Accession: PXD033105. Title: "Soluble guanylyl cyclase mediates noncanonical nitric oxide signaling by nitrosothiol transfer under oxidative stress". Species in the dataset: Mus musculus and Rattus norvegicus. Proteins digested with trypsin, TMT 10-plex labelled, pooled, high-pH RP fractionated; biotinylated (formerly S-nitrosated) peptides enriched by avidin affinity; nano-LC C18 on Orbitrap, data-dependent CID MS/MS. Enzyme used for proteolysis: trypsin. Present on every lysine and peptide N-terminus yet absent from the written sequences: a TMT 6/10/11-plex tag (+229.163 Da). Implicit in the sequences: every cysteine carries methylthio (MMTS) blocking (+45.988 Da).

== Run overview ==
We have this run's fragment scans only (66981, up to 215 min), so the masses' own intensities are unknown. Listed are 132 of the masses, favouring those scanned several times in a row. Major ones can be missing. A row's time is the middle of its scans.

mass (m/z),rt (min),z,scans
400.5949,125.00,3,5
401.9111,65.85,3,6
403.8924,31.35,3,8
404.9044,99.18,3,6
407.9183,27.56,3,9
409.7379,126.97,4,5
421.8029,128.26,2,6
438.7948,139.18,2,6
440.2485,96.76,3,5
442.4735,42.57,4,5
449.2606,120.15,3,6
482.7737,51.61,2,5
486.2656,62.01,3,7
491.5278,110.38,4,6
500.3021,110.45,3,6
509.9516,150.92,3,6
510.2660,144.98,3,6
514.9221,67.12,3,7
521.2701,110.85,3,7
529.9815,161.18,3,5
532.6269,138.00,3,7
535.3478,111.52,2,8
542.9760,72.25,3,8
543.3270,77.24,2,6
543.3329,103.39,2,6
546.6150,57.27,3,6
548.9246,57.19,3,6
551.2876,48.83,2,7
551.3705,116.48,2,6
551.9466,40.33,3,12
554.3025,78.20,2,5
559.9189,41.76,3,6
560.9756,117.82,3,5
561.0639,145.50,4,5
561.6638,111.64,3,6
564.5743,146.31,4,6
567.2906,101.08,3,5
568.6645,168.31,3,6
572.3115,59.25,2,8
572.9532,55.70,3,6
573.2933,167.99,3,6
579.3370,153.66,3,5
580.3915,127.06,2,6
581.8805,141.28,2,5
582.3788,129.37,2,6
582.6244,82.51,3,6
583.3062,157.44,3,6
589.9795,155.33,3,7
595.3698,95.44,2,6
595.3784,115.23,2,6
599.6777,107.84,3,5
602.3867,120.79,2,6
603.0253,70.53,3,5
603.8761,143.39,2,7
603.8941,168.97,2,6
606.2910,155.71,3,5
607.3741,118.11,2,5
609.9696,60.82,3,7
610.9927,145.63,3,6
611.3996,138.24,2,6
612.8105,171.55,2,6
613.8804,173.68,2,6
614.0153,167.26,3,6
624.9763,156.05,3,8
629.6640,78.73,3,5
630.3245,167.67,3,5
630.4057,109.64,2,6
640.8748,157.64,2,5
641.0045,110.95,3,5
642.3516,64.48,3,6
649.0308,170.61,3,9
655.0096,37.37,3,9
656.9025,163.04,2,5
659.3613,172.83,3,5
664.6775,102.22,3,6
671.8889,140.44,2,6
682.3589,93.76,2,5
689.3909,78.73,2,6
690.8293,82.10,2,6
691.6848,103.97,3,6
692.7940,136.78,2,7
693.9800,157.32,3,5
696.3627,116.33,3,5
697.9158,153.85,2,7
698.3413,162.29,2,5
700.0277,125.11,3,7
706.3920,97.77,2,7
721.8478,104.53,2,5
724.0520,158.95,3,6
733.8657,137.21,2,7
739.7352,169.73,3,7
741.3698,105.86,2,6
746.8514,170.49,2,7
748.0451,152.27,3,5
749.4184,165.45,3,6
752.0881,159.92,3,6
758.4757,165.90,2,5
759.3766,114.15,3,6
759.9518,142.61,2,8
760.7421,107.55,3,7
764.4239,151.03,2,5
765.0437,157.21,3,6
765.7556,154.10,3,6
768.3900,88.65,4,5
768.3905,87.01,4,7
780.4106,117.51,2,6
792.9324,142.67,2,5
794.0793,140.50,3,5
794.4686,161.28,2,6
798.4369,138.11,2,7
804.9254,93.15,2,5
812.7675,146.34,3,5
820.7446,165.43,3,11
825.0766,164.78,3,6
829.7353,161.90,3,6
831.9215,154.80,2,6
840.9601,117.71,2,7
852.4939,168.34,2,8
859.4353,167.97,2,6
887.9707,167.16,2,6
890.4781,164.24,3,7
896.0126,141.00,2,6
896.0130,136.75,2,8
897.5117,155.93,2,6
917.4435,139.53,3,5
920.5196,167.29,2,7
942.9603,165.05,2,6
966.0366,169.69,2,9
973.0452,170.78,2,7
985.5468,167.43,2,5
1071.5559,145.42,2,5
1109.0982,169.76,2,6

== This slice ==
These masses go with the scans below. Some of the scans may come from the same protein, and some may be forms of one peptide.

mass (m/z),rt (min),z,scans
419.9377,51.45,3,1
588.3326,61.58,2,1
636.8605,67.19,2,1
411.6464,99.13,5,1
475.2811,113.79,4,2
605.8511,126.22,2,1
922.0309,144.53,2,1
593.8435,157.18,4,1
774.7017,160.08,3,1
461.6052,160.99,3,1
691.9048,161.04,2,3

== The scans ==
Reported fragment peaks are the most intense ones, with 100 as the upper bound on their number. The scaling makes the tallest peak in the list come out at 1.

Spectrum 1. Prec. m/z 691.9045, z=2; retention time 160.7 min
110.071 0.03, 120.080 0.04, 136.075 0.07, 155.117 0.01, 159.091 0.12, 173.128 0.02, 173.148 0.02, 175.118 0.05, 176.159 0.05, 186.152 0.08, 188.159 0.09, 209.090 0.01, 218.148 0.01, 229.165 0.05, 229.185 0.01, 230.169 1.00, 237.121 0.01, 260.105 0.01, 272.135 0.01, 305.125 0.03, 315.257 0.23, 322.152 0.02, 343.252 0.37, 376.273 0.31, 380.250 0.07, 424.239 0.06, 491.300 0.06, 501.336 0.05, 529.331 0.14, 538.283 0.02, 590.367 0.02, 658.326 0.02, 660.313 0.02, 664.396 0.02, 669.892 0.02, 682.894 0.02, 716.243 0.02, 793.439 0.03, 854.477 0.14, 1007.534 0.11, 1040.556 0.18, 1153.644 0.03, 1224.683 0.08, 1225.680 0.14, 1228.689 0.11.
Best hit: LWYTVDK (confidence 0.99)
Protein: NADH-cytochrome b5 reductase 3 (Cyb5r3, P20070, Rattus norvegicus)
Ions assigned: 376.273: y1 | 491.300: y2 | 590.367: y3 | 854.477: y5 | 1040.556: y6 | 343.252: b1 | 529.331: b2 | 793.439: b4 | 1007.534: b6 | 315.257: a1 | 501.336: a2 | 664.396: a3 | 682.894: precursor-H2O(2+) | 136.075: imm Y | 159.091: imm W | 230.169: tag ion

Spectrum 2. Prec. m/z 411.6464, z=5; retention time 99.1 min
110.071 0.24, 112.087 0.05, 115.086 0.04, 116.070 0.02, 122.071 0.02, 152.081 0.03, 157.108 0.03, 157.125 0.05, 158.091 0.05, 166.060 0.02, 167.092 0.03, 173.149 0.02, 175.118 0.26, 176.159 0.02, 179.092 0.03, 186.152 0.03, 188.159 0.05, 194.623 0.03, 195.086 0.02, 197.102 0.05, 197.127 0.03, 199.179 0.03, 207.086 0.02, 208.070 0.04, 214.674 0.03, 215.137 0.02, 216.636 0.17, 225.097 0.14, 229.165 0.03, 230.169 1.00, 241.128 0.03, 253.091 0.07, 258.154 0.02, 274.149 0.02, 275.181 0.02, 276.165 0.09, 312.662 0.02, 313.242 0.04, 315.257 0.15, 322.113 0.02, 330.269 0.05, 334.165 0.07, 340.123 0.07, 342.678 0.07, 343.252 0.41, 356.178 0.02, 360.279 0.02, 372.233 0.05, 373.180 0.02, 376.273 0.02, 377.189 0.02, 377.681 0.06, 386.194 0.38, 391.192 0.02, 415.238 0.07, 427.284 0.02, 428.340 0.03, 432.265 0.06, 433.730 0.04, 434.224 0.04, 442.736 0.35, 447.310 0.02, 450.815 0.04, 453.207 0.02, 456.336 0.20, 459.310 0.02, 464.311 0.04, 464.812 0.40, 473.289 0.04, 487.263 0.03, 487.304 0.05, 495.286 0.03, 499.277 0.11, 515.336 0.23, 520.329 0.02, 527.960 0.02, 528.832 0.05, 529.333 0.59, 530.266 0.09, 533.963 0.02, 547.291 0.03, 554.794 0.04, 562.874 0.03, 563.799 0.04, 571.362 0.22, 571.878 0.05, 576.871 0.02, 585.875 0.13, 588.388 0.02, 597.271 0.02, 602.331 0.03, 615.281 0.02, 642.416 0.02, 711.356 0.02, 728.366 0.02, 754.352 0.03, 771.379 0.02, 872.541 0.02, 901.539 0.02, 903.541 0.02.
Best hit: LIDKEIISHDTRR (confidence 0.99)
Protein: NADH-cytochrome b5 reductase 3 (Cyb5r3, P20070, Rattus norvegicus)
Ions assigned: 175.118: y1 | 432.265: y3 | 216.636: y3(2+) | 547.291: y4 | 274.149: y4(2+) | 342.678: y5(2+) | 771.379: y6 | 386.194: y6(2+) | 442.736: y7(2+) | 499.277: y8(2+) | 563.799: y9(2+) | 495.286: y10(3+) | 343.252: b1 | 456.336: b2 | 571.362: b3 | 464.812: b4(2+) | 529.333: b5(2+) | 585.875: b6(2+) | 642.416: b7(2+) | 157.108: y1-H2O | 158.091: y1-NH3 | 415.238: y3-NH3 | 530.266: y4-NH3 | 334.165: y5-NH3(2+) | 754.352: y6-NH3 | 377.189: y6-H2O(2+) | 377.681: y6-NH3(2+) | 433.730: y7-H2O(2+) | 434.224: y7-NH3(2+) | 554.794: y9-H2O(2+) | 520.329: b5-H2O(2+) | 576.871: b6-H2O(2+) | 315.257: a1 | 428.340: a2 | 197.102: int SH-CO | 207.086: int SH-H2O | 225.097: int SH | 253.091: int HD | 258.154: int TR | 322.113: int SHD-H2O | 340.123: int SHD | 373.180: int DTR | 453.207: int ISHD | 459.310: int KE-CO | 473.289: int DK | 487.304: int KE | 602.331: int DKE | 110.071: imm H | 112.087: imm R-NH3 | 230.169: tag ion

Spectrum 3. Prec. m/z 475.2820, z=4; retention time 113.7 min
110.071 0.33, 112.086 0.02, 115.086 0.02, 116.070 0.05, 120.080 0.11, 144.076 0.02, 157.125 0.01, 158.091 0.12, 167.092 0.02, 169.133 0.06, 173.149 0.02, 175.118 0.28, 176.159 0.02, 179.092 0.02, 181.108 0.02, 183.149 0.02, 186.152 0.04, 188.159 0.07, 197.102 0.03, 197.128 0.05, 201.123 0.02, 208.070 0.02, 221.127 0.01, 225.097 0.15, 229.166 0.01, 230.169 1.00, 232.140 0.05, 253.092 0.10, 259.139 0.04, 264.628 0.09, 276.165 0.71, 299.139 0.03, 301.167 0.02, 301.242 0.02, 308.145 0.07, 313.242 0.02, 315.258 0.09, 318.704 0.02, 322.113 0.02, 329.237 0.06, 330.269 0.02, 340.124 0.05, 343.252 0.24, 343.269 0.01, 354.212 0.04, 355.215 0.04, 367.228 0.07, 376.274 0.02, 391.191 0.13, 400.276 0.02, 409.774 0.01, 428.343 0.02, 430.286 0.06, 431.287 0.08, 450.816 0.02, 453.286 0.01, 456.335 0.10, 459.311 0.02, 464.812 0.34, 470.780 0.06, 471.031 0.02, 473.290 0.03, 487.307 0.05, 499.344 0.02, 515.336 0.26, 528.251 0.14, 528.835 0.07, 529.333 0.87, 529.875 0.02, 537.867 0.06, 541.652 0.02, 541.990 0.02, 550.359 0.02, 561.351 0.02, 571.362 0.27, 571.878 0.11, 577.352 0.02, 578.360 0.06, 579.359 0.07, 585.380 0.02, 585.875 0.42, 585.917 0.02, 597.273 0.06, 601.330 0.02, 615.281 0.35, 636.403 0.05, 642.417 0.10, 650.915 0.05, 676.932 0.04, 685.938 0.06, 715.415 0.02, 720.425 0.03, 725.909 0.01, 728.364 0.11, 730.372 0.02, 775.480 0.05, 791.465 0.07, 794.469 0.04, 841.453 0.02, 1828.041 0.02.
Compared with scan 2, this peptide measures about 156.10 Da lighter. The peaks in common include that scan's b1, b2, b3, b4(2+), b5(2+), b6(2+), b7(2+) and y1. Moved by the same mass, divided by the ion's charge: scan 2's y3 to 276.165 (y2 here), y4 to 391.191 (y3 here), y5(2+) to 264.628 (y4(2+) here), y6 to 615.281 (y5 here), y6(2+) to 308.145 (y5(2+) here).
Best hit: LIDKEIISHDTR (confidence 0.99)
Protein: NADH-cytochrome b5 reductase 3 (Cyb5r3, P20070, Rattus norvegicus)
Ions assigned: 175.118: y1 | 276.165: y2 | 391.191: y3 | 528.251: y4 | 264.628: y4(2+) | 615.281: y5 | 308.145: y5(2+) | 728.364: y6 | 841.453: y7 | 343.252: b1 | 456.335: b2 | 571.362: b3 | 464.812: b4(2+) | 529.333: b5(2+) | 585.875: b6(2+) | 642.417: b7(2+) | 685.938: b8(2+) | 541.652: b10(3+) | 158.091: y1-NH3 | 259.139: y2-NH3 | 597.273: y5-H2O | 299.139: y5-H2O(2+) | 676.932: b8-H2O(2+) | 315.258: a1 | 428.343: a2 | 470.780: precursor-H2O(4+) | 197.102: int SH-CO | 201.123: int IS | 225.097: int SH | 253.092: int HD | 322.113: int SHD-H2O | 340.124: int SHD | 459.311: int KE-CO | 473.290: int DK | 487.307: int KE | 715.415: int IDKE | 110.071: imm H | 112.086: imm R-NH3 | 230.169: tag ion | 471.031: precursor-H2O(4+)+i | 541.990: b10(3+)+i

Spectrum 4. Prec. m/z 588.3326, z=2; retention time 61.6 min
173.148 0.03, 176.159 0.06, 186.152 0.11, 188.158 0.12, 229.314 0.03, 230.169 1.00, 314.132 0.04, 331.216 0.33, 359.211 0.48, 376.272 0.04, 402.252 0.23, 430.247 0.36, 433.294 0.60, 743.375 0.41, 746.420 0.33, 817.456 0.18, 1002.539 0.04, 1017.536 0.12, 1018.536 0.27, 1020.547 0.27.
Best hit: EAPTDGK (confidence 0.95)
Protein: Breast cancer anti-estrogen resistance protein 1 (Bcar1, Q63767, Rattus norvegicus)
Ions assigned: 376.272: y1 | 433.294: y2 | 746.420: y5 | 817.456: y6 | 359.211: b1 | 430.247: b2 | 743.375: b5 | 331.216: a1 | 402.252: a2 | 314.132: int PTD | 230.169: tag ion

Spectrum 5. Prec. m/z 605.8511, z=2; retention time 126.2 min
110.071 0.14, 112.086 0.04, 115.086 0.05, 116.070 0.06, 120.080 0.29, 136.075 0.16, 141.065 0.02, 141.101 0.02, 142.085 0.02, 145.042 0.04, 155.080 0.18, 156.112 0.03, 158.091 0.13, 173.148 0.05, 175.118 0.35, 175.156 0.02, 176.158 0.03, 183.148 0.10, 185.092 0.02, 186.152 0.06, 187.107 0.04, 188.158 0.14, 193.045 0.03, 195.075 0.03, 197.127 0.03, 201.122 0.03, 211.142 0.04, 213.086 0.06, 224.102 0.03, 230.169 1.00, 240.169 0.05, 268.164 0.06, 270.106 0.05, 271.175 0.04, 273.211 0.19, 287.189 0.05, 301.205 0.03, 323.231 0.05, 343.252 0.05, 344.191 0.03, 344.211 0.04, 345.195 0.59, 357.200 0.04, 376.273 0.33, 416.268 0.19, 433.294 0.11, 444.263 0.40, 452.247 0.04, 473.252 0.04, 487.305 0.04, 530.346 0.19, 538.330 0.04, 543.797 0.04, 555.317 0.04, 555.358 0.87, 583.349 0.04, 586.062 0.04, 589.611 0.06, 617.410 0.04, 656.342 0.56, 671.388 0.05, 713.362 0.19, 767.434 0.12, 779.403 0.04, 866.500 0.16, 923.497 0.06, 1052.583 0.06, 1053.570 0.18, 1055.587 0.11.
Best hit: DVPDGPLLR (confidence 0.99)
Protein: Breast cancer anti-estrogen resistance protein 1 (Bcar1, Q63767, Rattus norvegicus)
Ions assigned: 175.118: y1 | 555.358: y5 | 767.434: y7 | 866.500: y8 | 345.195: b1 | 444.263: b2 | 656.342: b4 | 713.362: b5 | 923.497: b7 | 158.091: y1-NH3 | 271.175: y2-NH3 | 538.330: y5-NH3 | 416.268: a2 | 155.080: int GP | 183.148: int PL-CO | 185.092: int PD-CO | 197.127: int VP | 211.142: int PL | 213.086: int PD | 268.164: int GPL | 270.106: int PDG | 112.086: imm R-NH3 | 230.169: tag ion

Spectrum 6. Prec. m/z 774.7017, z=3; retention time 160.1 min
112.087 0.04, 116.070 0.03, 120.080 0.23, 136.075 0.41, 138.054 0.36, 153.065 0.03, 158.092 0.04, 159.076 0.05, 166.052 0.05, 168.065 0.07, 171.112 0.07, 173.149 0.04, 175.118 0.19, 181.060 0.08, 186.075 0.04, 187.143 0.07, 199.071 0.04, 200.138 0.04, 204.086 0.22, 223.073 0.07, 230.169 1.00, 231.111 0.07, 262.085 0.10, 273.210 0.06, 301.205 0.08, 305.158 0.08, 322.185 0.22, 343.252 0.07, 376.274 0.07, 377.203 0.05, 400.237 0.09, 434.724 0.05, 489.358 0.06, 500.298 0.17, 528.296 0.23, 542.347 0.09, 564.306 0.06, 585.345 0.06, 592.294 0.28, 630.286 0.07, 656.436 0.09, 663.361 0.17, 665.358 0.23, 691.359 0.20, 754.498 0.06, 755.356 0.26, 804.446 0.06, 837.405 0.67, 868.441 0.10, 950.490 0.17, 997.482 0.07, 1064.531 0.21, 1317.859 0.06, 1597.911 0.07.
Best hit: M[Oxidation]SQYLENM[Oxidation]NIGDTIEFR (confidence 0.99)
Protein: NADH-cytochrome b5 reductase 3 (Cyb5r3, P20070, Rattus norvegicus)
Ions assigned: 175.118: y1 | 322.185: y2 | 564.306: y4 | 665.358: y5 | 837.405: y7 | 950.490: y8 | 1064.531: y9 | 377.203: b1 | 592.294: b3 | 755.356: b4 | 868.441: b5 | 997.482: b6 | 158.092: y1-NH3 | 305.158: y2-NH3 | 400.237: b2-CH4SO | 528.296: b3-CH4SO | 691.359: b4-CH4SO | 804.446: b5-CH4SO | 171.112: int IG | 262.085: int NM[Oxidation] | 112.087: imm R-NH3 | 120.080: imm F | 136.075: imm Y | 230.169: tag ion

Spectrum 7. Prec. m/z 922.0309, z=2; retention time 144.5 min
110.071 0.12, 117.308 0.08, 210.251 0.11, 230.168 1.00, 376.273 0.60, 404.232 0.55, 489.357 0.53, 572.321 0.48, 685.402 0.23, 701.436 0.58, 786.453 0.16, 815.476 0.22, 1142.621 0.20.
Best hit: SSPAITLENPDIK (confidence 0.99)
Protein: NADH-cytochrome b5 reductase 3 (Cyb5r3, P20070, Rattus norvegicus)
Ions assigned: 376.273: y1 | 489.357: y2 | 701.436: y4 | 815.476: y5 | 404.232: b2 | 572.321: b4 | 685.402: b5 | 786.453: b6 | 1142.621: b9 | 230.168: tag ion

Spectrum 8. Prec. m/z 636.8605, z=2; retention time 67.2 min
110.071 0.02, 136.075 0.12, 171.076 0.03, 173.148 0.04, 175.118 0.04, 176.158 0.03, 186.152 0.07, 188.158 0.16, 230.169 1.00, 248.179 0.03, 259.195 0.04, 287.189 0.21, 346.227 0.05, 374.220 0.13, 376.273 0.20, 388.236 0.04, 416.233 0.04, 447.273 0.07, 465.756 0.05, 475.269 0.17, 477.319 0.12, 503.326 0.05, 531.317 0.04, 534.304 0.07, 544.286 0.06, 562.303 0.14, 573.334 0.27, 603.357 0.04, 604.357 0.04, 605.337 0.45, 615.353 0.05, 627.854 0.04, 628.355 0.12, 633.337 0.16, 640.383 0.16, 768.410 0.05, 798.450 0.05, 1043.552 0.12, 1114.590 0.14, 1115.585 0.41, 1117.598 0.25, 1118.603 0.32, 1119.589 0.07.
Best hit: GSTSAYTK (confidence 0.99)
Protein: Snurportin-1 (Snupn, Q68FP5, Rattus norvegicus)
Ions assigned: 376.273: y1 | 477.319: y2 | 640.383: y3 | 798.450: y5 | 287.189: b1 | 374.220: b2 | 475.269: b3 | 562.303: b4 | 633.337: b5 | 544.286: b4-H2O | 259.195: a1 | 346.227: a2 | 447.273: a3 | 534.304: a4 | 605.337: a5 | 627.854: precursor-H2O(2+) | 136.075: imm Y | 230.169: tag ion

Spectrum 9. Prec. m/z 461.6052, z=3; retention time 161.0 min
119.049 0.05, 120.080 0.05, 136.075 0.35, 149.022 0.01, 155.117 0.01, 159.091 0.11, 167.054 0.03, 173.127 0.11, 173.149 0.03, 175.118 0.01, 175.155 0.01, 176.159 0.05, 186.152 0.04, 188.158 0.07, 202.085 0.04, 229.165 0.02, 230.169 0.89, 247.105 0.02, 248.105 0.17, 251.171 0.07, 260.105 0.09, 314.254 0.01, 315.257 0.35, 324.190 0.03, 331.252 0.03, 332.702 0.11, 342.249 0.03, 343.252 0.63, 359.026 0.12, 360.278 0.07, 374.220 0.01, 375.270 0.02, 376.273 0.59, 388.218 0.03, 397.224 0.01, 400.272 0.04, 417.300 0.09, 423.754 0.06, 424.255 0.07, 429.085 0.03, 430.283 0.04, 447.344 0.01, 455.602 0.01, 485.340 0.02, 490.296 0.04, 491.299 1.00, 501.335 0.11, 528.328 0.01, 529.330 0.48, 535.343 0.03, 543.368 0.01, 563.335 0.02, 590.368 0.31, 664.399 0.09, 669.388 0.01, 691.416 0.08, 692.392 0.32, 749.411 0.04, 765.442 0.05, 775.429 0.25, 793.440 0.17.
Same neutral mass as scan 1, at another charge and at about the same time. The peaks in common include that scan's b1, b2, b4, y1, y2 and y3.
Best hit: LWYTVDK (confidence 0.99)
Protein: NADH-cytochrome b5 reductase 3 (Cyb5r3, P20070, Rattus norvegicus)
Ions assigned: 376.273: y1 | 491.299: y2 | 590.368: y3 | 691.416: y4 | 343.252: b1 | 529.330: b2 | 692.392: b3 | 793.440: b4 | 775.429: b4-H2O | 315.257: a1 | 501.335: a2 | 664.399: a3 | 765.442: a4 | 455.602: precursor-H2O(3+) | 136.075: imm Y | 159.091: imm W | 230.169: tag ion

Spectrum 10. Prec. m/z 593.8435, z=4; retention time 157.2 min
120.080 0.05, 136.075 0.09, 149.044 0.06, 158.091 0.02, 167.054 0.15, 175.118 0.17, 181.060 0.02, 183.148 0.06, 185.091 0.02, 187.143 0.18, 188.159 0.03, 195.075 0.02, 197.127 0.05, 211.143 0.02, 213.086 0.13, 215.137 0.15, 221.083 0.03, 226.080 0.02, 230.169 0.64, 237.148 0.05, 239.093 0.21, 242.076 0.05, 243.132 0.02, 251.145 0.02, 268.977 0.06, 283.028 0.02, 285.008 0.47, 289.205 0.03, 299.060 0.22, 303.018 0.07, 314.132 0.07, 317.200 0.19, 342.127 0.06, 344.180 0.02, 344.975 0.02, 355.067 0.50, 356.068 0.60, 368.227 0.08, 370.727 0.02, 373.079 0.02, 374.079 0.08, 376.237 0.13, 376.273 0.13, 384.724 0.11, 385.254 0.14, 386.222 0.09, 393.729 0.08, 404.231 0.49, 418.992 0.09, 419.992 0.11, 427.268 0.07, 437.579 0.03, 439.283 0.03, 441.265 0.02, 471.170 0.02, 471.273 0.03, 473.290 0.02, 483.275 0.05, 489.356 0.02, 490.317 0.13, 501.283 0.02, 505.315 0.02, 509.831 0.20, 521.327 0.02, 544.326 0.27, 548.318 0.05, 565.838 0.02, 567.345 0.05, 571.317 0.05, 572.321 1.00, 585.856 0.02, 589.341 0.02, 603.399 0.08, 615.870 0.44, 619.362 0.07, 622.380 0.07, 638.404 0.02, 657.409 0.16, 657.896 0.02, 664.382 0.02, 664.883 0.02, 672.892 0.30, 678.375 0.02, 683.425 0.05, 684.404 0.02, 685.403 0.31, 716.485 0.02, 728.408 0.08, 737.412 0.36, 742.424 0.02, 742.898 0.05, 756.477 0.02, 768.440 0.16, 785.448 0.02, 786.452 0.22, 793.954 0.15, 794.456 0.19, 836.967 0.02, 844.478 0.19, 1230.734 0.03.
Relative to scan 7, this peptide measures about 529.30 Da heavier. Recurring here: that scan's b2, b4, b5 and b6. Moved by the same mass: scan 7's y4 to 1230.734 (y8 here).
Best hit: SSPAITLENPDIKYPLR (confidence 0.99)
Protein: NADH-cytochrome b5 reductase 3 (Cyb5r3, P20070, Rattus norvegicus)
Ions assigned: 175.118: y1 | 385.254: y3 | 548.318: y4 | 509.831: y6(2+) | 567.345: y7(2+) | 1230.734: y8 | 615.870: y8(2+) | 672.892: y9(2+) | 737.412: y10(2+) | 793.954: y11(2+) | 844.478: y12(2+) | 317.200: b1 | 404.231: b2 | 501.283: b3 | 572.321: b4 | 685.403: b5 | 786.452: b6 | 158.091: y1-NH3 | 368.227: y3-NH3 | 664.382: y9-NH3(2+) | 728.408: y10-H2O(2+) | 785.448: y11-NH3(2+) | 386.222: b2-H2O | 483.275: b3-H2O | 768.440: b6-H2O | 289.205: a1 | 376.237: a2 | 473.290: a3 | 544.326: a4 | 657.409: a5 | 589.341: precursor-H2O(4+) | 183.148: int PL-CO | 185.091: int SP | 187.143: int IT-CO | 197.127: int IT-H2O | 211.143: int PL | 213.086: int PD | 215.137: int IT | 243.132: int LE | 344.180: int TLE | 521.327: int KY | 683.425: int PDIK | 136.075: imm Y | 230.169: tag ion | 664.883: y9-NH3(2+)+i | 794.456: y11(2+)+i

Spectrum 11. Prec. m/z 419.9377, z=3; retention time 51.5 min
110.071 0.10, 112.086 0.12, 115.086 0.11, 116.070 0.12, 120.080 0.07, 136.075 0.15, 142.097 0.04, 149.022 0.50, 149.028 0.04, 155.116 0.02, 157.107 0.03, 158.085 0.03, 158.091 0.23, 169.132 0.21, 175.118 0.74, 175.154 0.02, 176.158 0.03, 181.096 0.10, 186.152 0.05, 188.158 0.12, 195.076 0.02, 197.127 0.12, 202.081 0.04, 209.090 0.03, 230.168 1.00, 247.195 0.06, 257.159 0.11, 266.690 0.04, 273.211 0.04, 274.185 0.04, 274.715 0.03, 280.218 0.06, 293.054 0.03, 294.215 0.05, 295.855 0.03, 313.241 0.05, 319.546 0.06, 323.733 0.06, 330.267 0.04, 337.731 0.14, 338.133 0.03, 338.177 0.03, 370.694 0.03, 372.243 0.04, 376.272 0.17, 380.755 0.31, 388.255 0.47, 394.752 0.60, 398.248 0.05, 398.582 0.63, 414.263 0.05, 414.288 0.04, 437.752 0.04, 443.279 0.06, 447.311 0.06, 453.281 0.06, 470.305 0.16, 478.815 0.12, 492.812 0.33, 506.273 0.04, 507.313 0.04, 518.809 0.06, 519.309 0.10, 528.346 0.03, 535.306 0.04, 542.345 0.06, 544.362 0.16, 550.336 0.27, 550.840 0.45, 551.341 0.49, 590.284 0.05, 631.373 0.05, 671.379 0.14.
Best hit: KSNPVVR (confidence 0.99)
Protein: NADH-cytochrome b5 reductase 3 (Cyb5r3, P20070, Rattus norvegicus)
Ions assigned: 175.118: y1 | 274.185: y2 | 470.305: y4 | 671.379: y6 | 294.215: b1(2+) | 337.731: b2(2+) | 394.752: b3(2+) | 443.279: b4(2+) | 492.812: b5(2+) | 542.345: b6(2+) | 157.107: y1-H2O | 158.091: y1-NH3 | 257.159: y2-NH3 | 453.281: y4-NH3 | 414.263: precursor-NH3(3+) | 112.086: imm R-NH3 | 230.168: tag ion

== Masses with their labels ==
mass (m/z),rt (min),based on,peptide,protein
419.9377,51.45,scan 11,KSNPVVR,Cyb5r3
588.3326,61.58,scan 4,EAPTDGK,Bcar1
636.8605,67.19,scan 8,GSTSAYTK,Snupn
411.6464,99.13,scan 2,LIDKEIISHDTRR,Cyb5r3
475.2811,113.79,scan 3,LIDKEIISHDTR,Cyb5r3
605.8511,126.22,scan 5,DVPDGPLLR,Bcar1
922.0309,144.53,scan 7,SSPAITLENPDIK,Cyb5r3
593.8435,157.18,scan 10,SSPAITLENPDIKYPLR,Cyb5r3
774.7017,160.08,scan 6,M[Oxidation]SQYLENM[Oxidation]NIGDTIEFR,Cyb5r3
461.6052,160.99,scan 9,LWYTVDK,Cyb5r3
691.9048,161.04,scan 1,LWYTVDK,Cyb5r3

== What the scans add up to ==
- Scans 1, 2, 3, 6, 7, 9, 10 and 11: 7 peptides of NADH-cytochrome b5 reductase 3 (Cyb5r3, P20070, Rattus norvegicus). These scans cover residues 30-59, 127-143, 164-170 and 235-241 of its 301 residues.
- Scans 4 and 5: 2 peptides of Breast cancer anti-estrogen resistance protein 1 (Bcar1, Q63767, Rattus norvegicus). These scans cover residues 413-421 and 517-523 of its 968 residues.